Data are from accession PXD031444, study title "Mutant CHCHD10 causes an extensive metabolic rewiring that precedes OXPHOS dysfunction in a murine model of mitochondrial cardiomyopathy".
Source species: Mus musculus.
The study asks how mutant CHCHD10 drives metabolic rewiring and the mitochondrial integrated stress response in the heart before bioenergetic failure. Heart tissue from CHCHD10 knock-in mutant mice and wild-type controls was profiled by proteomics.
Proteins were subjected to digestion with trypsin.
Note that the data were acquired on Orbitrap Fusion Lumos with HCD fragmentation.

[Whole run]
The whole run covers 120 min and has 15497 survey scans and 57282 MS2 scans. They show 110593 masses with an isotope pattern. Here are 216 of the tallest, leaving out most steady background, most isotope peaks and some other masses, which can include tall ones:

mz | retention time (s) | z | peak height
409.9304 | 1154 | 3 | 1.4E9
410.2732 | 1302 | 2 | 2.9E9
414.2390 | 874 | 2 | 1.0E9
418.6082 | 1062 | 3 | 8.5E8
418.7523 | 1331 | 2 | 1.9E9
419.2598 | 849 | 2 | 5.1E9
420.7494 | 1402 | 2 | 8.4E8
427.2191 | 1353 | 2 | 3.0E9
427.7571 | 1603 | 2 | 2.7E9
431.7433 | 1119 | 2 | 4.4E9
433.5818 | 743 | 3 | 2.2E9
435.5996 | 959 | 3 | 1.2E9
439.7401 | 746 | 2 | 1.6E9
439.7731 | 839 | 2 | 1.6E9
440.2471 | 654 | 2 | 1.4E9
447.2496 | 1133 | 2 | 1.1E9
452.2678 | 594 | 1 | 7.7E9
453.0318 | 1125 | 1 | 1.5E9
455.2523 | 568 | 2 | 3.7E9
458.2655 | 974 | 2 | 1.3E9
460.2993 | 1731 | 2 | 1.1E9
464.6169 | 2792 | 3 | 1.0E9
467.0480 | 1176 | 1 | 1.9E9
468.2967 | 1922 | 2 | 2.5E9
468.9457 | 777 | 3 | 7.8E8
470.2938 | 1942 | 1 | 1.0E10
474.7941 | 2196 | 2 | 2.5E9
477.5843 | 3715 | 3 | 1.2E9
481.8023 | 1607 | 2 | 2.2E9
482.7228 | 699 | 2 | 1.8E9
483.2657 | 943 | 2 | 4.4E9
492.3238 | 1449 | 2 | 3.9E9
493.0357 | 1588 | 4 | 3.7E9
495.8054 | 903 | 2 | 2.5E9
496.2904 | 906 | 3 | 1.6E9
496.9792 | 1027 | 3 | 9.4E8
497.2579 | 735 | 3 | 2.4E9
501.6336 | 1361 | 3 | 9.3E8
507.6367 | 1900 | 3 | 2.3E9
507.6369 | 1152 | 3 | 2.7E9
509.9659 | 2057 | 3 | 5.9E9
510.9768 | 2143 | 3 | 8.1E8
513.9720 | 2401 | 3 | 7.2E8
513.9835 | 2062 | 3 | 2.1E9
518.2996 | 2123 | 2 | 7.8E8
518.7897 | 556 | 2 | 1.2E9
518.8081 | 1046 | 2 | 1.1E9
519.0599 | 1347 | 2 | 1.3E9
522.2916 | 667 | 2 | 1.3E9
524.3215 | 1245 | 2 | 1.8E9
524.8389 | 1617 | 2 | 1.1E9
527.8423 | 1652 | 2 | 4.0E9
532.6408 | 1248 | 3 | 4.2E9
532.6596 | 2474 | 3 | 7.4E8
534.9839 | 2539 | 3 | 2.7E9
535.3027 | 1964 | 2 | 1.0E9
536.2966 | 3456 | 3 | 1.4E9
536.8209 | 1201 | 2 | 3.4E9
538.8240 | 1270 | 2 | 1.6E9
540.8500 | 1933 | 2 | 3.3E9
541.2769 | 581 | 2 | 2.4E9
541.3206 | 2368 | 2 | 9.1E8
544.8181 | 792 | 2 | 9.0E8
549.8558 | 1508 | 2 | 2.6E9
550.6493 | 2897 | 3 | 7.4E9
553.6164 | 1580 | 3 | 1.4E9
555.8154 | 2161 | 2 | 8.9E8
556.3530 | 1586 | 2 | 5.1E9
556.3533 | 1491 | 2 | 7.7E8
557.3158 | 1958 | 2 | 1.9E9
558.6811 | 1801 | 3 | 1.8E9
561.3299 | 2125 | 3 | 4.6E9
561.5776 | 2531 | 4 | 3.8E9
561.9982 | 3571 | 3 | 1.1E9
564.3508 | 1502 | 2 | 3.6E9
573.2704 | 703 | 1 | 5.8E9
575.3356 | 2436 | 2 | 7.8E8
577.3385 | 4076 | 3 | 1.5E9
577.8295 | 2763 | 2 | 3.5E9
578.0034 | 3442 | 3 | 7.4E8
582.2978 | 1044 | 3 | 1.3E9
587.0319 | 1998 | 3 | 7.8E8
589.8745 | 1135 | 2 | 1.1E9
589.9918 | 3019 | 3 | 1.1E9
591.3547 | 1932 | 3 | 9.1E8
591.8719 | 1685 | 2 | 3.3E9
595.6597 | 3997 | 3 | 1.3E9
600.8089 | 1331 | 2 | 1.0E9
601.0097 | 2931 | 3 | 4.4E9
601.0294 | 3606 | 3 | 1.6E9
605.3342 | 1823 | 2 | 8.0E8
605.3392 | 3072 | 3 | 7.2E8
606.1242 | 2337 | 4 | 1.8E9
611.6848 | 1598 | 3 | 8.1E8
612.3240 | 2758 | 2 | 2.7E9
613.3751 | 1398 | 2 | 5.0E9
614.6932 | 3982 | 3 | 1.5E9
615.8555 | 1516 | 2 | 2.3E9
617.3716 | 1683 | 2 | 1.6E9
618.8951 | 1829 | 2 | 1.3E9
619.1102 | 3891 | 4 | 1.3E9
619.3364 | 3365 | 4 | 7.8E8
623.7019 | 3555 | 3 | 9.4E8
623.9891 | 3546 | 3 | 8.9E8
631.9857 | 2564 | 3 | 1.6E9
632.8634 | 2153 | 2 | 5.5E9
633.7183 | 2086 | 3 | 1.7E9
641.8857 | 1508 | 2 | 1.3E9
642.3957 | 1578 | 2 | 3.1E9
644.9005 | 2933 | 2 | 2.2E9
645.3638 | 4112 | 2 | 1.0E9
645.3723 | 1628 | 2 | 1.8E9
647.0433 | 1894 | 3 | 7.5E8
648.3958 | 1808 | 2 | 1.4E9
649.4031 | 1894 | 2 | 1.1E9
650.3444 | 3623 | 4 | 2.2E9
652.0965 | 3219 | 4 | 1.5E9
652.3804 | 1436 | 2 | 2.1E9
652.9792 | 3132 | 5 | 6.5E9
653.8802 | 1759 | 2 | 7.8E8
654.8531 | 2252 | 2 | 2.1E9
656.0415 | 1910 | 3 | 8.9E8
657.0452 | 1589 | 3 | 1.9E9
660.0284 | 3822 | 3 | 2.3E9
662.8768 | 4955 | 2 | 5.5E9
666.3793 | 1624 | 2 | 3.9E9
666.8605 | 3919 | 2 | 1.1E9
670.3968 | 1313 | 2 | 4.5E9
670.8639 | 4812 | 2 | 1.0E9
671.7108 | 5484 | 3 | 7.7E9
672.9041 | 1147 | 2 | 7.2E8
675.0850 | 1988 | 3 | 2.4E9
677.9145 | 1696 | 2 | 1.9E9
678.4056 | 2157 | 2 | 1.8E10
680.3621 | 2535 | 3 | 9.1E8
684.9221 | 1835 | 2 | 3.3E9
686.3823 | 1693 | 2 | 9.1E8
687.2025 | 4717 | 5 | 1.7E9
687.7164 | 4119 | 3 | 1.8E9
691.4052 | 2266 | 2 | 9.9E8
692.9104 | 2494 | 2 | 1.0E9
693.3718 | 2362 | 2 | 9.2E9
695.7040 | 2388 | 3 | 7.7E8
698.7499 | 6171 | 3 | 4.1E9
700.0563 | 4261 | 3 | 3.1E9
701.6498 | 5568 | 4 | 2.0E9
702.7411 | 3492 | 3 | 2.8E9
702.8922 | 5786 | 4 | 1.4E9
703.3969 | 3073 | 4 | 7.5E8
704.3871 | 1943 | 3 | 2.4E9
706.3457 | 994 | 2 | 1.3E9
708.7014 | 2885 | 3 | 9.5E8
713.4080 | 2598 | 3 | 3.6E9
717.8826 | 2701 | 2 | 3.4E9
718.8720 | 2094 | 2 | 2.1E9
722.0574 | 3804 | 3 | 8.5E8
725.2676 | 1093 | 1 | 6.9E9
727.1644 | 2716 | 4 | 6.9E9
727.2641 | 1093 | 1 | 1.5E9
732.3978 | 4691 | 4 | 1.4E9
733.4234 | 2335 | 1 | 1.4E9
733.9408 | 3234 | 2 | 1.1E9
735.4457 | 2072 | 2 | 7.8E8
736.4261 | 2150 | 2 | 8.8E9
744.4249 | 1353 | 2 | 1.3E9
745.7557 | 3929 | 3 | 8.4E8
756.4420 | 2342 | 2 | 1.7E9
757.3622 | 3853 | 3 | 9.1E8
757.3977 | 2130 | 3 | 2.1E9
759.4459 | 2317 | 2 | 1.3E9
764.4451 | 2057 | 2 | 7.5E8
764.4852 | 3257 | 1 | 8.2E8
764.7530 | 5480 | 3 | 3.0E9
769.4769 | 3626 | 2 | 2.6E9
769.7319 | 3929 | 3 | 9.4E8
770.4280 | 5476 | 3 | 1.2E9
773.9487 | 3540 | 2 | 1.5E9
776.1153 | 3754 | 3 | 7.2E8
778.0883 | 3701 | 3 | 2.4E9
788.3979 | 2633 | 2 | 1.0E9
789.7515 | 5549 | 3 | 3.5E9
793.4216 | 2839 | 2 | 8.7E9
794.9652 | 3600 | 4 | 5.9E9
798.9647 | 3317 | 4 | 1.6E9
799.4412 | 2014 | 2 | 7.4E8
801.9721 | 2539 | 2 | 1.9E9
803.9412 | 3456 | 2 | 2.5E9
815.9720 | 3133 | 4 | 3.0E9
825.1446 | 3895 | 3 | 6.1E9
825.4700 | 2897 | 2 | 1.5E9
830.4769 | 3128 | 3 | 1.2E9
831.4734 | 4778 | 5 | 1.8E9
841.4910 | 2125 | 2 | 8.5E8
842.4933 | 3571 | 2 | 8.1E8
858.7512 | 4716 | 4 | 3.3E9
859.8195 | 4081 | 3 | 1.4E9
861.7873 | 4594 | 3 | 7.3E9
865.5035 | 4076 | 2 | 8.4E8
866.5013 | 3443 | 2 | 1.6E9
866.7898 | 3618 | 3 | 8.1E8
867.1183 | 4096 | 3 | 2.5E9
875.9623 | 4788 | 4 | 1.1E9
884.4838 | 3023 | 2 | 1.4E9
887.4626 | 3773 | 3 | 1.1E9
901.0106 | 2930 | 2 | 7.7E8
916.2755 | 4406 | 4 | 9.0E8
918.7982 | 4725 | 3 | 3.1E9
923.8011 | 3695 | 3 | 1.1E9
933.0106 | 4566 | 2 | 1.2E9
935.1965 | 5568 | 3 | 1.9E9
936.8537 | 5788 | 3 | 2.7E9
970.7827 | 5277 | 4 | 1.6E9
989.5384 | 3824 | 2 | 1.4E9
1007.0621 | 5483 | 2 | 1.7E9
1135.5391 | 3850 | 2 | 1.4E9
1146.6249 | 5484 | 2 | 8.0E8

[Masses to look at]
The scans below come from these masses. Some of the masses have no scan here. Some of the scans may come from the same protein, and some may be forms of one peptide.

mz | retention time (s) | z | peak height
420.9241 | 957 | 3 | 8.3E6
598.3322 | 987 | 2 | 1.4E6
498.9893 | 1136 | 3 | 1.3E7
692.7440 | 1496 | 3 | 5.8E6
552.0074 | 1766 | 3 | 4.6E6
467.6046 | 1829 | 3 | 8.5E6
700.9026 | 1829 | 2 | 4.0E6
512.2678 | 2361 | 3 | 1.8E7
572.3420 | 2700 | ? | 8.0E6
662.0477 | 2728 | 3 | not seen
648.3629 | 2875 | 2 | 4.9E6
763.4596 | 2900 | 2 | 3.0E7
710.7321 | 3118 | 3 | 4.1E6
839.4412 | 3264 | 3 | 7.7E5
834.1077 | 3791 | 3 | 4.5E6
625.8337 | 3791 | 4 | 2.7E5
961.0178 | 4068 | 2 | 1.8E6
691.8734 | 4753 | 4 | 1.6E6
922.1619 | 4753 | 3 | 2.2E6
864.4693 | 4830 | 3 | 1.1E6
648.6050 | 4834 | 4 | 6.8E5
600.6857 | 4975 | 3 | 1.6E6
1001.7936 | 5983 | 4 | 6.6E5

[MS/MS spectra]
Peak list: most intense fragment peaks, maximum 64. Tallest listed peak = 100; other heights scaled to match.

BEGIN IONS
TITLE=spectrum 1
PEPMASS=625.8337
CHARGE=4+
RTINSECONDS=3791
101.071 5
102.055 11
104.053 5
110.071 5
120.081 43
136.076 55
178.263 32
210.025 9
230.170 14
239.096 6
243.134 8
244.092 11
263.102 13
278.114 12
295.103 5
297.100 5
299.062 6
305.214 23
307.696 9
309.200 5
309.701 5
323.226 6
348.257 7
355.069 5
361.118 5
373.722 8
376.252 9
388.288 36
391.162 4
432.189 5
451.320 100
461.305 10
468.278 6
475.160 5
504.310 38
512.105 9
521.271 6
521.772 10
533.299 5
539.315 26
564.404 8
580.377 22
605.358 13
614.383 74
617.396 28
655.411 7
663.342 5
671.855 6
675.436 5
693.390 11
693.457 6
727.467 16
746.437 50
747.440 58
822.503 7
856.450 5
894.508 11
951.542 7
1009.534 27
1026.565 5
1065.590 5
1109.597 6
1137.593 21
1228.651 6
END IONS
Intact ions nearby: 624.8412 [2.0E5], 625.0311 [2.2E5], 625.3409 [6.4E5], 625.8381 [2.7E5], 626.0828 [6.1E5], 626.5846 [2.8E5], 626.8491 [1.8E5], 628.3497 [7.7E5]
Sequence: FK[TMTpro]LEENYNMNDALYK[TMTpro]
Posterior probability: 99%
Other candidates: none in contention
Matched peaks:
451.320: y1
614.383: y2
307.696: y2^2
727.467: y3
580.377: b2
693.457: b3
822.503: b4
951.542: b5
1065.590: b6
533.299: b6^2
1228.651: b7
671.855: b8^2
663.342: b8-NH3^2
361.118: int MND
475.160: int NMND
675.436: int K[TMTpro]LE
102.055: imm(E)
104.053: imm(M)
120.081: imm(F)
136.076: imm(Y)
305.214: cleaved tag

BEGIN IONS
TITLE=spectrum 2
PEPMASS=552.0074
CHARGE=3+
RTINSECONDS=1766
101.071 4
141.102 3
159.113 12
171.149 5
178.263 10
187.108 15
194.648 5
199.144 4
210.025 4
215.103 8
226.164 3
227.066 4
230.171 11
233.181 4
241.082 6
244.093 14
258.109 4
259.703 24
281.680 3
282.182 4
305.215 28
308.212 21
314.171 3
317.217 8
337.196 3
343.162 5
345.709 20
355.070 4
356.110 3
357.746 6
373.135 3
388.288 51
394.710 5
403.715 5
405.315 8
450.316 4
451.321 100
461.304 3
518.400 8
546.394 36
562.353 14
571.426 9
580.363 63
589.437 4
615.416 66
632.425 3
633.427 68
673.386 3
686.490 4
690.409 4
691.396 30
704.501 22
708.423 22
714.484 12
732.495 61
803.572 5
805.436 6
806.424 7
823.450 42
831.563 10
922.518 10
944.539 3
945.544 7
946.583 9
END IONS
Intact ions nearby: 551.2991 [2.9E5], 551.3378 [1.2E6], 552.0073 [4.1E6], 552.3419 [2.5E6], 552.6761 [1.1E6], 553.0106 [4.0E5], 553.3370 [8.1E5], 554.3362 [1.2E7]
Sequence: K[TMTpro]LSVVDQEK[TMTpro]
Posterior probability: 90%
Other candidates: [TMTpro]-KLSVVDQEK[TMTpro] 5%
Matched peaks for the first candidate:
451.321: y1
226.164: y1^2
580.363: y2
708.423: y3
823.450: y4
922.518: y5
546.394: b2
633.427: b3
317.217: b3^2
732.495: b4
831.563: b5
946.583: b6
562.353: y2-H2O
281.680: y2-H2O^2
690.409: y3-H2O
691.396: y3-NH3
345.709: y3-H2O^2
805.436: y4-H2O
806.424: y4-NH3
403.715: y4-NH3^2
615.416: b3-H2O
308.212: b3-H2O^2
714.484: b4-H2O
357.746: b4-H2O^2
405.315: a1
518.400: a2
704.501: a4
803.572: a5
159.113: int SV-CO
171.149: int VV-CO
187.108: int SV
199.144: int VV
215.103: int VD
244.093: int DQ
258.109: int QE
314.171: int VVD
343.162: int VDQ
373.135: int DQE
101.071: imm(Q)
305.215: cleaved tag

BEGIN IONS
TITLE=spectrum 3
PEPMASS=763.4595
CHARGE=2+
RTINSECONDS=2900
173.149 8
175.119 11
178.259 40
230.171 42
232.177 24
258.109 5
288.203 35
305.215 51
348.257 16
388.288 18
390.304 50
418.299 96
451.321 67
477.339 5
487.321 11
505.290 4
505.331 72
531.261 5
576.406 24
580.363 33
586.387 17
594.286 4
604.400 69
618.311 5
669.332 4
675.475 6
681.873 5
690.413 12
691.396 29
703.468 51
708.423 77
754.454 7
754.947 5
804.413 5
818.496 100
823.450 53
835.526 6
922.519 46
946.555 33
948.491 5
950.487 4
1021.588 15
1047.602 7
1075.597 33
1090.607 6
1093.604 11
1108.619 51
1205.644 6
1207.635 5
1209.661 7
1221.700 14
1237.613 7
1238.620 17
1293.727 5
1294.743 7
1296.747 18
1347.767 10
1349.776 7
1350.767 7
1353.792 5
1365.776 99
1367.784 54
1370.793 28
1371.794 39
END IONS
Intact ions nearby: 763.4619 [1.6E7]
Relative to scan 2, this peptide measures about 128.10 Da lighter. The peaks in common include that scan's y1, y2, y3, y4 and y5. Moved by the same mass: scan 2's b2 to 418.299 (b1 here), b3 to 505.331 (b2 here), b4 to 604.400 (b3 here), b5 to 703.468 (b4 here), b6 to 818.496 (b5 here).
Sequence: [TMTpro]-LSVVDQEK[TMTpro]
Posterior probability: 99%
Other candidates: none in contention
Matched peaks:
451.321: y1
580.363: y2
708.423: y3
823.450: y4
922.519: y5
1021.588: y6
1108.619: y7
418.299: b1
505.331: b2
604.400: b3
703.468: b4
818.496: b5
946.555: b6
1075.597: b7
690.413: y3-H2O
691.396: y3-NH3
1090.607: y7-H2O
487.321: b2-H2O
586.387: b3-H2O
390.304: a1
477.339: a2
576.406: a3
675.475: a4
1047.602: a7
754.454: prec-H2O^2
754.947: prec-NH3^2
258.109: int QE
305.215: cleaved tag

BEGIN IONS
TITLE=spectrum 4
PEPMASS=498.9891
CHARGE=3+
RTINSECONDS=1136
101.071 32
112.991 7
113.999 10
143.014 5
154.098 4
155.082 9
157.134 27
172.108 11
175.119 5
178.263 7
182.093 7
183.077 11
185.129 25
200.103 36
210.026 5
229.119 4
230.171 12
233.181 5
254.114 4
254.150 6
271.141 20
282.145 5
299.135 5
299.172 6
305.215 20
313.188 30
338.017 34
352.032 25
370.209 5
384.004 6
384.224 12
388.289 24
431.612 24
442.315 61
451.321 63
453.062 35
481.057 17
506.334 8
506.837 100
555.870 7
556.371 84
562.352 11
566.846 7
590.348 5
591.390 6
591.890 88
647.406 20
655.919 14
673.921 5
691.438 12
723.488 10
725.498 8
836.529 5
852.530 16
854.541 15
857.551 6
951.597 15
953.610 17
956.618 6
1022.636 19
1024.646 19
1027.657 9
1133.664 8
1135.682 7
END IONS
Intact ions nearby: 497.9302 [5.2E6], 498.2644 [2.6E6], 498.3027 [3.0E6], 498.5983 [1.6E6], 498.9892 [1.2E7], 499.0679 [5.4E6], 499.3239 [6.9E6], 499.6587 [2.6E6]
Sequence: IAQAVEK[TMTpro]K[TMTpro]
Posterior probability: 99%
Other candidates: none in contention
Matched peaks:
451.321: y1
442.315: y2^2
506.837: y3^2
556.371: y4^2
591.890: y5^2
655.919: y6^2
691.438: y7^2
185.129: b2
313.188: b3
384.224: b4
647.406: y6-NH3^2
157.134: a2
172.108: int AQ-CO
200.103: int AQ
229.119: int VE
271.141: int AQA
299.172: int QAV
370.209: int AQAV
562.352: int EK[TMTpro]
101.071: imm(Q)
305.215: cleaved tag

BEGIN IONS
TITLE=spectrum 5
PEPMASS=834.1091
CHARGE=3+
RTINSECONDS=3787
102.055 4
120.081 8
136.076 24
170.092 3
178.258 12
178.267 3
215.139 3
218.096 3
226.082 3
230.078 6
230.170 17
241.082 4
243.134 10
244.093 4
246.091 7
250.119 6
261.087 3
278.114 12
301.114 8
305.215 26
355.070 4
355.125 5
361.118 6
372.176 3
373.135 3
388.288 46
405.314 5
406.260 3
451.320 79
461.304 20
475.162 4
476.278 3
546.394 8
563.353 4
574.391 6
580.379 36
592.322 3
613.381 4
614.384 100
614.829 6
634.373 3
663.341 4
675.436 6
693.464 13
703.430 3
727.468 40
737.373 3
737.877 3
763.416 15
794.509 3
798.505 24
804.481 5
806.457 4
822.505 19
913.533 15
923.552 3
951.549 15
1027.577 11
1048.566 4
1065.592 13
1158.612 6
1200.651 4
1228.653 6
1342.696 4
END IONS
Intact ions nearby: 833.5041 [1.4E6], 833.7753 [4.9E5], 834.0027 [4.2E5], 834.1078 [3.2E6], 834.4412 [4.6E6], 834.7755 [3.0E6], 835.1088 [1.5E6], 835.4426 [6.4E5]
The same neutral mass as scan 1, at another charge and at about the same time. Recurring here: scan 1's b3, b4, b5, b6, b7, y1, y2 and y3.
Sequence: FK[TMTpro]LEENYNMNDALYK[TMTpro]
Posterior probability: 99%
Other candidates: none in contention
Matched peaks:
451.320: y1
614.384: y2
727.468: y3
798.505: y4
913.533: y5
1027.577: y6
1158.612: y7
580.379: b2
693.464: b3
822.505: b4
951.549: b5
476.278: b5^2
1065.592: b6
1228.653: b7
614.829: b7^2
1342.696: b8
737.373: b9^2
563.353: b2-NH3
1048.566: b6-NH3
663.341: b8-NH3^2
794.509: a4
923.552: a5
215.139: int LE-CO
218.096: int NM-CO
226.082: int EN-H2O
230.078: int ND
243.134: int LE
244.093: int EN
246.091: int NM
250.119: int NY-CO
278.114: int NY
301.114: int NDA
355.125: int EEN-H2O
361.118: int MND
372.176: int LEE
373.135: int EEN
475.162: int NMND
546.394: int K[TMTpro]L
675.436: int K[TMTpro]LE
804.481: int K[TMTpro]LEE
102.055: imm(E)
120.081: imm(F)
136.076: imm(Y)
305.215: cleaved tag
737.877: b9^2 isotope

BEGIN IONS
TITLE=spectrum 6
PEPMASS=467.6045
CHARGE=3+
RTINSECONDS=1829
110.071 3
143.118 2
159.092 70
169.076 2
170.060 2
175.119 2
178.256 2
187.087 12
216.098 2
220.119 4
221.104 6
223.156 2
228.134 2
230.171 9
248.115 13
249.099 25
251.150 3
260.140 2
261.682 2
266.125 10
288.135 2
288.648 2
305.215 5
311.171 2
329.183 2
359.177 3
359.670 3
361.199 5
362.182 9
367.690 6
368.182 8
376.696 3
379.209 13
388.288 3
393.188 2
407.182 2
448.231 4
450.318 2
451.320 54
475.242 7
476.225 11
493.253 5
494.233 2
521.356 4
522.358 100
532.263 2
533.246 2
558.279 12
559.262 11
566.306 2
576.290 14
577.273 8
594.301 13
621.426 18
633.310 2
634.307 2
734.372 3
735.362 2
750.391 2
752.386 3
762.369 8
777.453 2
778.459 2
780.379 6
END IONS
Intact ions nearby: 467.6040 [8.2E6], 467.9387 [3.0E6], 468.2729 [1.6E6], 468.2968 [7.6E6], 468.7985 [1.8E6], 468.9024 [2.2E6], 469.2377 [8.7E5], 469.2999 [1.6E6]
Sequence: QHINTWVAK[TMTpro]
Posterior probability: 99%
Other candidates: none in contention
Matched peaks:
451.320: y1
522.358: y2
261.682: y2^2
621.426: y3
266.125: b2
379.209: b3
493.253: b4
594.301: b5
780.379: b6
248.115: b2-H2O
249.099: b2-NH3
361.199: b3-H2O
362.182: b3-NH3
475.242: b4-H2O
476.225: b4-NH3
576.290: b5-H2O
577.273: b5-NH3
288.648: b5-H2O^2
762.369: b6-H2O
566.306: a5
752.386: a6
216.098: int NT
223.156: int HI-CO
228.134: int IN
251.150: int HI
260.140: int TW-CO
288.135: int TW
311.171: int INT-H2O
329.183: int INT
110.071: imm(H)
159.092: imm(W)
305.215: cleaved tag

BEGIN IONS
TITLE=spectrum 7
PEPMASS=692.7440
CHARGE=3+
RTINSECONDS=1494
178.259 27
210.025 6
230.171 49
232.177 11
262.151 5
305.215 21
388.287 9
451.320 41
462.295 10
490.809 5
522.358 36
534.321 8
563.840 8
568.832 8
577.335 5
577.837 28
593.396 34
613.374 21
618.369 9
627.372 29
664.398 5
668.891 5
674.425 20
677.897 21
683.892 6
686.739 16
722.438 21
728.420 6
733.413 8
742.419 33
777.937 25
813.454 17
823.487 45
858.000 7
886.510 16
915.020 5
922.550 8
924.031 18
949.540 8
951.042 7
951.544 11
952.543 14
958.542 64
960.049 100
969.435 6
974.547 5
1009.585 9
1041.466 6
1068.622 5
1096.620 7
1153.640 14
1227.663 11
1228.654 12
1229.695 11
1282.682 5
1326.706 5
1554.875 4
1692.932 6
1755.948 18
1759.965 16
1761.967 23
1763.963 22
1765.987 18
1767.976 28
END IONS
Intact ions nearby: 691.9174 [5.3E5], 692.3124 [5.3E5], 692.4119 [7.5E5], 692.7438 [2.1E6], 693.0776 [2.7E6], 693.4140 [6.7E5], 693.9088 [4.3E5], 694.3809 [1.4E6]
Sequence: [TMTpro]-GK[TMTpro]EGSSVTEAAK[TMTpro]
Posterior probability: 99%
Other candidates: none in contention
Matched peaks:
451.320: y1
522.358: y2
593.396: y3
722.438: y4
823.487: y5
922.550: y6
1009.585: y7
1096.620: y8
1153.640: y9
1282.682: y10
858.000: y11^2
462.295: b3^2
490.809: b4^2
534.321: b5^2
577.837: b6^2
627.372: b7^2
677.897: b8^2
742.419: b9^2
1554.875: b10
777.937: b10^2
813.454: b11^2
568.832: b6-H2O^2
618.369: b7-H2O^2
668.891: b8-H2O^2
733.413: b9-H2O^2
686.739: prec-H2O^3
305.215: cleaved tag

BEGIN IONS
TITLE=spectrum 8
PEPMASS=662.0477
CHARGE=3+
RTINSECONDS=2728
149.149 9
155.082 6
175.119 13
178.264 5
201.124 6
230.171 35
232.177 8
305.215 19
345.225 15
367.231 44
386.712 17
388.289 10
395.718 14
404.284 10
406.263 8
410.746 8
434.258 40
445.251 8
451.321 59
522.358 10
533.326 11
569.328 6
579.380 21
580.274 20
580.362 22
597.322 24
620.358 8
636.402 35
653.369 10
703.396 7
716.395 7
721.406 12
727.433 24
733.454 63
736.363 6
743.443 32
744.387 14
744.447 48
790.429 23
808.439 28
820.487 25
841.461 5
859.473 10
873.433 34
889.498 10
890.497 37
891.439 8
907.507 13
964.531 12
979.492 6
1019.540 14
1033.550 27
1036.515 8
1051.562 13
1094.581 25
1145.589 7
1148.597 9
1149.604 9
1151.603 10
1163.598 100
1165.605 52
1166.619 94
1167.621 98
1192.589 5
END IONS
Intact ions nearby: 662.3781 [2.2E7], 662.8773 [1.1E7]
Sequence: [TMTpro]-VESTSVGSISPGGAK[TMTpro]
Posterior probability: 99%
Other candidates: none in contention
Matched peaks:
451.321: y1
522.358: y2
579.380: y3
636.402: y4
733.454: y5
367.231: y5^2
820.487: y6
410.746: y6^2
404.284: b1
533.326: b2
620.358: b3
721.406: b4
808.439: b5
907.507: b6
964.531: b7
1051.562: b8
703.396: b4-H2O
790.429: b5-H2O
889.498: b6-H2O
1033.550: b8-H2O
305.215: cleaved tag

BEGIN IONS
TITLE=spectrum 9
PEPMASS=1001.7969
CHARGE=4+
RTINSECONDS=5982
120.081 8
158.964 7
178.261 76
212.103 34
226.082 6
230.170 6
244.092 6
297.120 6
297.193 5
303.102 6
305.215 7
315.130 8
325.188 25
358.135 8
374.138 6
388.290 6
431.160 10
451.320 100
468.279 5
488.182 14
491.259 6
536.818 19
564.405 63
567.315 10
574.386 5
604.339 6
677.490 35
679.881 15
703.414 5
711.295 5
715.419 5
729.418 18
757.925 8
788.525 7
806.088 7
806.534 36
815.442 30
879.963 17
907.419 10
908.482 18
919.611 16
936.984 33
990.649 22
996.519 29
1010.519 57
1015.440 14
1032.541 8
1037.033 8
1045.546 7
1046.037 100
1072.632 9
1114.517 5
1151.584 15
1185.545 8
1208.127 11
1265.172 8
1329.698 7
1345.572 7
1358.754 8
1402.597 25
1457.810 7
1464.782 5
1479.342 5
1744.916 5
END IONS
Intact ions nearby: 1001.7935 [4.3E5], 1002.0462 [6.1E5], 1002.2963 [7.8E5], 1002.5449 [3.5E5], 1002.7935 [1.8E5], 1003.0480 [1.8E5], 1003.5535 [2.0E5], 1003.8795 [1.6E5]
Sequence: [TMTpro]-YGK[TMTpro]DATNVGDEGGFAPNILENNEALELLK[TMTpro]
Posterior probability: 99%
Other candidates: none in contention
Matched peaks:
451.320: y1
564.405: y2
677.490: y3
806.534: y4
919.611: y5
990.649: y6
468.279: b1
1072.632: b4
536.818: b4^2
1358.754: b7
679.881: b7^2
729.418: b8^2
757.925: b9^2
815.442: b10^2
879.963: b11^2
908.482: b12^2
936.984: b13^2
1010.519: b14^2
1046.037: b15^2
1151.584: b17^2
1208.127: b18^2
788.525: y4-H2O
1265.172: y21-H2O^2
1037.033: b15-H2O^2
212.103: int PN
226.082: int EN-H2O
244.092: int EN
297.120: int NEA-H2O
315.130: int NEA
325.188: int PNI
358.135: int ENN
567.315: int PNILE
120.081: imm(F)
305.215: cleaved tag

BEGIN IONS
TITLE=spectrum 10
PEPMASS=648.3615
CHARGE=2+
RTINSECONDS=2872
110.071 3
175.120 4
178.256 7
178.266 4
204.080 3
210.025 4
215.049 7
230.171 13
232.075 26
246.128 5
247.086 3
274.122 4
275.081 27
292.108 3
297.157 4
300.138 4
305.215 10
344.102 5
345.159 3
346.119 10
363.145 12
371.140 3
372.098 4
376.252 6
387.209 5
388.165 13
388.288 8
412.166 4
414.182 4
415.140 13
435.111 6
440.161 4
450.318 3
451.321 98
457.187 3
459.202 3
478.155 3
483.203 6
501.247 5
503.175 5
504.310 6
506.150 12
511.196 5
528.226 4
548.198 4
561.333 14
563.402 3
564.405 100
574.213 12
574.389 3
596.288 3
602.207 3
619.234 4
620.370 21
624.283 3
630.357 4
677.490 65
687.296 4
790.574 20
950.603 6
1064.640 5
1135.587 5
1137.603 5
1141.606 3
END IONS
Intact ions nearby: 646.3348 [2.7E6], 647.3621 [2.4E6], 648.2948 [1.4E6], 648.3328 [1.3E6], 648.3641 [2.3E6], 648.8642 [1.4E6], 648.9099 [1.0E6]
Sequence: AC[Carbamidomethyl]NC[Carbamidomethyl]LLLK[TMTpro]
Posterior probability: 99%
Other candidates: none in contention
Matched peaks:
451.321: y1
564.405: y2
677.490: y3
790.574: y4
950.603: y5
1064.640: y6
232.075: b2
346.119: b3
506.150: b4
619.234: b5
602.207: b5-NH3
204.080: a2
478.155: a4
246.128: int C[Carbamidomethyl]L-CO
247.086: int C[Carbamidomethyl]N-CO
274.122: int C[Carbamidomethyl]L
275.081: int C[Carbamidomethyl]N
387.209: int C[Carbamidomethyl]LL
388.165: int NC[Carbamidomethyl]L
435.111: int C[Carbamidomethyl]NC[Carbamidomethyl]
501.247: int NC[Carbamidomethyl]LL
548.198: int C[Carbamidomethyl]NC[Carbamidomethyl]L
305.215: cleaved tag

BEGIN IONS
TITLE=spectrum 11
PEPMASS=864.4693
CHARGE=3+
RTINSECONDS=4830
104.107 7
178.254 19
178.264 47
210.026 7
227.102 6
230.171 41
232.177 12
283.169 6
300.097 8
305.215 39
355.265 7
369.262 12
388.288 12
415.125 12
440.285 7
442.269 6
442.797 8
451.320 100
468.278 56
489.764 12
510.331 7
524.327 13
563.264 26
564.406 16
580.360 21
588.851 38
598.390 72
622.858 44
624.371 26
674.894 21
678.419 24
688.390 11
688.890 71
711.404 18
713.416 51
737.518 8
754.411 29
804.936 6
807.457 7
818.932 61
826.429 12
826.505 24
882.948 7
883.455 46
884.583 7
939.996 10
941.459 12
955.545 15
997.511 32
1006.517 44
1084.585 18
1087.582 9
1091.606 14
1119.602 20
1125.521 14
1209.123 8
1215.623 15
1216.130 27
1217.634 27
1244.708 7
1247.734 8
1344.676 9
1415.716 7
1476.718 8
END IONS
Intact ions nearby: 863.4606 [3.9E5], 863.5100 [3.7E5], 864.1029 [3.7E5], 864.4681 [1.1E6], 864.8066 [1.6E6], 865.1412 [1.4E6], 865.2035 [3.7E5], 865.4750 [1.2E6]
Sequence: [TMTpro]-K[TMTpro]FYEAEMEELDFK[TMTpro]
Posterior probability: 99%
Other candidates: none in contention
Matched peaks:
451.320: y1
598.390: y2
713.416: y3
826.505: y4
955.545: y5
1084.585: y6
1215.623: y7
1344.676: y8
1415.716: y9
737.518: b1
369.262: b1^2
884.583: b2
442.797: b2^2
524.327: b3^2
588.851: b4^2
1247.734: b5
624.371: b5^2
688.890: b6^2
754.411: b7^2
818.932: b8^2
883.455: b9^2
939.996: b10^2
997.511: b11^2
305.215: cleaved tag

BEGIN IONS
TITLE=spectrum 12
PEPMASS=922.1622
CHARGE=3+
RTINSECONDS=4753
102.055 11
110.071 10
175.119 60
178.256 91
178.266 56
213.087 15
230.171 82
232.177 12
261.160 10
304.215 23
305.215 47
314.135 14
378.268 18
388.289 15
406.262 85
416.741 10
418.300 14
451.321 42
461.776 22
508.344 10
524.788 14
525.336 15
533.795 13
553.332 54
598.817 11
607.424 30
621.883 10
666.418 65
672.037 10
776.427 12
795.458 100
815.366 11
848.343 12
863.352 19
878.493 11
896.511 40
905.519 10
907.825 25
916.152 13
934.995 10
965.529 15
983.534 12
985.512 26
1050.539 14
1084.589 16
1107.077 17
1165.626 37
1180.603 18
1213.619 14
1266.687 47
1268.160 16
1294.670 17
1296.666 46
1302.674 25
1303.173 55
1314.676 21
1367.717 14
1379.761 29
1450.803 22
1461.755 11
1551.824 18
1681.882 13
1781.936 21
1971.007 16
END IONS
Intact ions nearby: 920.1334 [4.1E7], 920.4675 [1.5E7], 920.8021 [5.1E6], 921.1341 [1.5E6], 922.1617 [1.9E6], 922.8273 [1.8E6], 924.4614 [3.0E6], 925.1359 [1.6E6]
Sequence: [TMTpro]-TFLETSTETALTNEWEK[TMTpro]R
Posterior probability: 99%
Other candidates: none in contention
Matched peaks:
175.119: y1
607.424: y2
304.215: y2^2
461.776: y4^2
1165.626: y6
1266.687: y7
1379.761: y8
1450.803: y9
1551.824: y10
776.427: y10^2
1781.936: y12
934.995: y13^2
985.512: y14^2
406.262: b1
553.332: b2
666.418: b3
795.458: b4
896.511: b5
983.534: b6
1084.589: b7
1213.619: b8
1314.676: b9
905.519: y4-NH3
878.493: b5-H2O
965.529: b6-H2O
1296.666: b9-H2O
1367.717: b10-H2O
378.268: a1
525.336: a2
916.152: prec-H2O^3
261.160: int FL
102.055: imm(E)
305.215: cleaved tag

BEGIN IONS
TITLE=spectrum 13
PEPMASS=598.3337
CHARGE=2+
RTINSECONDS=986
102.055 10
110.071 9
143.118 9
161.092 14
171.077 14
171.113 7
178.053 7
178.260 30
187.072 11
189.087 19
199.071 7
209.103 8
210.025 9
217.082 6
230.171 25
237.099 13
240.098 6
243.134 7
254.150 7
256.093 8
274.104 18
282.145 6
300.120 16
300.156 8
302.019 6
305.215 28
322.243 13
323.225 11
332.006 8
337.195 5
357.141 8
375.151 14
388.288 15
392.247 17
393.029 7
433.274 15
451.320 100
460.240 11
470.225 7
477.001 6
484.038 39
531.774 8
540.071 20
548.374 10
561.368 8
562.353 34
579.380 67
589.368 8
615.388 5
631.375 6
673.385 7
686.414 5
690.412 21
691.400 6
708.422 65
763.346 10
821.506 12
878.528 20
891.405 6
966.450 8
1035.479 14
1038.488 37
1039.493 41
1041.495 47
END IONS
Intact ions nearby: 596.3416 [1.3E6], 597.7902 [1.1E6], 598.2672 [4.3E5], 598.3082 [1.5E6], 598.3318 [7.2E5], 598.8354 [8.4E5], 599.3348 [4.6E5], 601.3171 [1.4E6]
Sequence: TSEGLEQK[TMTpro]
Posterior probability: 90%
Other candidates: none in contention
Matched peaks:
451.320: y1
579.380: y2
708.422: y3
821.506: y4
878.528: y5
189.087: b2
375.151: b4
561.368: y2-H2O
562.353: y2-NH3
690.412: y3-H2O
691.400: y3-NH3
171.077: b2-H2O
300.120: b3-H2O
357.141: b4-H2O
470.225: b5-H2O
161.092: a2
256.093: int SEG-H2O
274.104: int SEG
282.145: int EGL-H2O
300.156: int EGL
102.055: imm(E)
305.215: cleaved tag

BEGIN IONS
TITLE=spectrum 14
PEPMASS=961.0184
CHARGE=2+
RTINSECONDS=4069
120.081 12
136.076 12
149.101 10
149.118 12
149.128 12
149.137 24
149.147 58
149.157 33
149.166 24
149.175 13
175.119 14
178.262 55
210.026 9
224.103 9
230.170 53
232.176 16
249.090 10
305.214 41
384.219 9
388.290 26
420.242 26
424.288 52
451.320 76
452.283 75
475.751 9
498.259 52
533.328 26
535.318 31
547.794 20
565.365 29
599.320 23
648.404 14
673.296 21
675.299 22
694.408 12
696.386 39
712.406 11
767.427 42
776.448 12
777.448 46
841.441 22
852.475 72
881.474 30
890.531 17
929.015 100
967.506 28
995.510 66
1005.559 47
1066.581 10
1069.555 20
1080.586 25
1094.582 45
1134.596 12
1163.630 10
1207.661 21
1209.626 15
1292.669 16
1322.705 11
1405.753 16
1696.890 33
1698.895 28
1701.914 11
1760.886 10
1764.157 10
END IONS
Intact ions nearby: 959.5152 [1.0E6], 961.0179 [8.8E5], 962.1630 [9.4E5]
Sequence: [TMTpro]-FM[Oxidation]IELDGTENK[TMTpro]
Posterior probability: 99%
Other candidates: none in contention
Matched peaks:
451.320: y1
565.365: y2
694.408: y3
852.475: y5
967.506: y6
1080.586: y7
1209.626: y8
1322.705: y9
452.283: b1
599.320: b2
712.406: b3
841.441: b4
1069.555: b6
777.448: y4-H2O
1405.753: y10-CH4SO
535.318: b2-CH4SO
648.404: b3-CH4SO
890.531: b5-CH4SO
1005.559: b6-CH4SO
1163.630: b8-CH4SO
1292.669: b9-CH4SO
424.288: a1
929.015: prec-CH4SO^2
120.081: imm(F)
305.214: cleaved tag

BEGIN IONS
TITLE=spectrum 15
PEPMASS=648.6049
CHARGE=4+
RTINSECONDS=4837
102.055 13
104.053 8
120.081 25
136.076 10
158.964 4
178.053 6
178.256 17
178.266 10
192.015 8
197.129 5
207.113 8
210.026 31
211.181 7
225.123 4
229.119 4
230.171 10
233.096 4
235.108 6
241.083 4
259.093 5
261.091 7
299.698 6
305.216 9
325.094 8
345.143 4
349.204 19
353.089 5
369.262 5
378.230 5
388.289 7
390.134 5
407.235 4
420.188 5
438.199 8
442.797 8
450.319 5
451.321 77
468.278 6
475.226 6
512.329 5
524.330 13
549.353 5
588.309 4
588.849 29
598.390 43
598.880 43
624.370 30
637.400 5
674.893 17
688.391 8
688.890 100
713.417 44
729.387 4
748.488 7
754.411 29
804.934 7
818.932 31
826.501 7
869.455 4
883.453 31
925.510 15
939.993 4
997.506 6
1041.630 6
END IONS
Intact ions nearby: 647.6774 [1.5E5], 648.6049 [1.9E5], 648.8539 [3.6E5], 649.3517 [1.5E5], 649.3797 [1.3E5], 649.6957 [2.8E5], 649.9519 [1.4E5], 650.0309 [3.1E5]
The same neutral mass as scan 11, at another charge and at about the same time. Recurring here: that scan's b8^2, b9^2, b10^2, b11^2, y1, y2, y3 and y4.
Sequence: [TMTpro]-K[TMTpro]FYEAEMEELDFK[TMTpro]
Posterior probability: 99%
Other candidates: none in contention
Matched peaks:
451.321: y1
598.390: y2
299.698: y2^2
713.417: y3
826.501: y4
369.262: b1^2
442.797: b2^2
524.330: b3^2
588.849: b4^2
624.370: b5^2
688.890: b6^2
754.411: b7^2
818.932: b8^2
883.453: b9^2
939.993: b10^2
997.506: b11^2
229.119: int LD
233.096: int EM-CO
241.083: int EE-H2O
259.093: int EE
261.091: int EM
390.134: int EME
102.055: imm(E)
104.053: imm(M)
120.081: imm(F)
136.076: imm(Y)
305.216: cleaved tag

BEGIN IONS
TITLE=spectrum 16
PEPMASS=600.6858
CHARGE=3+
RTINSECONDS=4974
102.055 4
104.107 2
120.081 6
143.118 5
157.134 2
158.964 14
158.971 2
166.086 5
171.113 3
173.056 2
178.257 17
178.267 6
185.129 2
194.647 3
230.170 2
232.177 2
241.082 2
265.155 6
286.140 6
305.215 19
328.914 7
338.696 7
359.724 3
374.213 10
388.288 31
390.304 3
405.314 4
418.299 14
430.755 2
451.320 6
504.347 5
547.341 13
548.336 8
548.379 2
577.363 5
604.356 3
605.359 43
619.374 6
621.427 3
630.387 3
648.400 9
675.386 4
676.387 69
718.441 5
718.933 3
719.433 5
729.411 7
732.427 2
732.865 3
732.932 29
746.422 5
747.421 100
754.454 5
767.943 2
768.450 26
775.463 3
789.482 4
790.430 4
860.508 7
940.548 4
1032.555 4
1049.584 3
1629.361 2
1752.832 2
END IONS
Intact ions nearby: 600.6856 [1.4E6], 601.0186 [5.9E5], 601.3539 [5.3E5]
Sequence: [TMTpro]-IEEALGDK[TMTpro]AVF
Posterior probability: 99%
Other candidates: none in contention
Matched peaks:
166.086: y1
265.155: y2
940.548: y6
418.299: b1
547.341: b2
676.387: b3
747.421: b4
860.508: b5
1032.555: b7
732.932: b8^2
768.450: b9^2
729.411: b4-H2O
390.304: a1
143.118: int LG-CO
157.134: int AL-CO
171.113: int LG
173.056: int GD
185.129: int AL
286.140: int LGD
504.347: int K[TMTpro]A
548.336: int DK[TMTpro]
605.359: int GDK[TMTpro]
619.374: int DK[TMTpro]A
718.441: int LGDK[TMTpro]
102.055: imm(E)
120.081: imm(F)
305.215: cleaved tag

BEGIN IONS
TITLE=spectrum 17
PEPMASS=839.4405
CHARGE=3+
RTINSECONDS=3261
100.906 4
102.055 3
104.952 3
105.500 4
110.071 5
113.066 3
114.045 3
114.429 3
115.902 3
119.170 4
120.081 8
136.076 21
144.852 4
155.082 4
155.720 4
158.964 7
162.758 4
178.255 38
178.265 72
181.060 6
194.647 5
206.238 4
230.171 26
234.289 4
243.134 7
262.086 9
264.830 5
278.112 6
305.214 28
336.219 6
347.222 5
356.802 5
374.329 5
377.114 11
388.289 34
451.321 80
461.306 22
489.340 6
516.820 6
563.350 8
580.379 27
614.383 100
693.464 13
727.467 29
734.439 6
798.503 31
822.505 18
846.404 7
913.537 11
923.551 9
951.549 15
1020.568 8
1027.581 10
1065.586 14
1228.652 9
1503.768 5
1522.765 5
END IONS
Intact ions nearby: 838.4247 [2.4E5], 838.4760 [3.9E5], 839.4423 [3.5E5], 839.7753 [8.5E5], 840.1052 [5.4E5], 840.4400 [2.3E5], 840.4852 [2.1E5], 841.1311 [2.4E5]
Compared with scan 1, the neutral mass is about 15.99 Da heavier. Shared peaks include scan 1's b3, b4, b5, b6, b7, y1, y2 and y3.
Sequence: FK[TMTpro]LEENYNM[Oxidation]NDALYK[TMTpro]
Posterior probability: 99%
Other candidates: none in contention
Matched peaks:
451.321: y1
614.383: y2
727.467: y3
798.503: y4
913.537: y5
1027.581: y6
580.379: b2
693.464: b3
822.505: b4
951.549: b5
1065.586: b6
1228.652: b7
563.350: b2-NH3
923.551: a5
243.134: int LE
262.086: int NM[Oxidation]
278.112: int NY
377.114: int M[Oxidation]ND
102.055: imm(E)
120.081: imm(F)
136.076: imm(Y)
305.214: cleaved tag

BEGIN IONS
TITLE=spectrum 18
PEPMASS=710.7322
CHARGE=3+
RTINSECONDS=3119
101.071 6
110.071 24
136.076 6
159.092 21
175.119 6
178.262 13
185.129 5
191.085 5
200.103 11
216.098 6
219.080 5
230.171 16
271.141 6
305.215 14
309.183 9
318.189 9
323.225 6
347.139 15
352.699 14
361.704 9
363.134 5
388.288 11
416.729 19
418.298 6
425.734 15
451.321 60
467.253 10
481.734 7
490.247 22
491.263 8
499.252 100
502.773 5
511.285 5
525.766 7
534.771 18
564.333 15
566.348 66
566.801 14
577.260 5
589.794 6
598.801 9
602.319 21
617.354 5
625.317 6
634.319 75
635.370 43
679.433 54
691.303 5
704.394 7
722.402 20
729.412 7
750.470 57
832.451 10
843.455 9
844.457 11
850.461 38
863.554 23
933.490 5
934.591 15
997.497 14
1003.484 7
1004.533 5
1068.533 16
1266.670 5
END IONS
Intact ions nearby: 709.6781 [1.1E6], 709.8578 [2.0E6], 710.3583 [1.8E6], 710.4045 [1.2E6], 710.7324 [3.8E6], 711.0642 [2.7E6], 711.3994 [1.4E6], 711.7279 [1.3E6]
Sequence: [TMTpro]-GTTASQM[Oxidation]AQALALDK[TMTpro]
Posterior probability: 99%
Other candidates: none in contention
Matched peaks:
451.321: y1
566.348: y2
679.433: y3
750.470: y4
863.554: y5
934.591: y6
564.333: b3
635.370: b4
722.402: b5
850.461: b6
997.497: b7
1068.533: b8
617.354: b4-H2O
704.394: b5-H2O
832.451: b6-H2O
1004.533: b8-CH4SO
185.129: int AL
191.085: int M[Oxidation]A-CO
200.103: int AQ
216.098: int SQ
219.080: int M[Oxidation]A
271.141: int AQA
347.139: int QM[Oxidation]A
363.134: int SQM[Oxidation]
101.071: imm(Q)
305.215: cleaved tag

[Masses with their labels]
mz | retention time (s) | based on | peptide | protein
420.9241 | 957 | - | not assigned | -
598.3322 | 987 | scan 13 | TSEGLEQK[TMTpro] | Epb41l3
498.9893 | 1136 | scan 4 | IAQAVEK[TMTpro]K[TMTpro] | Eno3
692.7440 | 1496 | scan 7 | [TMTpro]-GK[TMTpro]EGSSVTEAAK[TMTpro] | Epb41l3
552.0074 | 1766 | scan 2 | K[TMTpro]LSVVDQEK[TMTpro] (site uncertain) | Eno3
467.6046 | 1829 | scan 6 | QHINTWVAK[TMTpro] | Serpinb6
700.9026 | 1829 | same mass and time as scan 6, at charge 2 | QHINTWVAK[TMTpro] | Serpinb6
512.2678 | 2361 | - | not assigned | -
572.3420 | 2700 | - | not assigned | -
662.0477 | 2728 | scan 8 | [TMTpro]-VESTSVGSISPGGAK[TMTpro] | Epb41l3
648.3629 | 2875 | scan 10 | AC[Carbamidomethyl]NC[Carbamidomethyl]LLLK[TMTpro] | Eno3 (or a close relative)
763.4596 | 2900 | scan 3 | [TMTpro]-LSVVDQEK[TMTpro] | Eno3
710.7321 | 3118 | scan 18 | [TMTpro]-GTTASQM[Oxidation]AQALALDK[TMTpro] | Serpinb6
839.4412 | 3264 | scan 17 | FK[TMTpro]LEENYNM[Oxidation]NDALYK[TMTpro] | Serpinb6
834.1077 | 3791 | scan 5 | FK[TMTpro]LEENYNMNDALYK[TMTpro] | Serpinb6
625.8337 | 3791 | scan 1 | FK[TMTpro]LEENYNMNDALYK[TMTpro] | Serpinb6
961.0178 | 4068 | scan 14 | [TMTpro]-FM[Oxidation]IELDGTENK[TMTpro] | Eno3
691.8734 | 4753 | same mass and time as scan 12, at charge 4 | [TMTpro]-TFLETSTETALTNEWEK[TMTpro]R | Epb41l3
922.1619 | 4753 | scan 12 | [TMTpro]-TFLETSTETALTNEWEK[TMTpro]R | Epb41l3
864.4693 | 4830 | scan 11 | [TMTpro]-K[TMTpro]FYEAEMEELDFK[TMTpro] | a variant or close relative of Serpinb6
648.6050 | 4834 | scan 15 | [TMTpro]-K[TMTpro]FYEAEMEELDFK[TMTpro] | a variant or close relative of Serpinb6
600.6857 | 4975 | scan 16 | [TMTpro]-IEEALGDK[TMTpro]AVF | Eno3
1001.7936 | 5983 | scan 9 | [TMTpro]-YGK[TMTpro]DATNVGDEGGFAPNILENNEALELLK[TMTpro] | Eno3

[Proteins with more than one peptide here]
- Scans 1, 5, 6, 11, 15, 17 and 18: 4 peptides of Serpin B6 (Serpinb6, Q60854) or of its close relatives.
- Scans 2, 3, 4, 9, 10, 14 and 16: 7 peptides of Beta-enolase (Eno3, P21550). These scans cover residues 81-89, 93-103, 200-228, 328-343 and 413-423 of its 434 residues. 1 of the peptides could also come from a close relative.
- Scans 7, 8, 12 and 13: 4 peptides of Band 4.1-like protein 3 (Epb41l3, Q9WV92). These scans cover residues 580-597, 735-746, 778-785 and 795-809 of its 929 residues.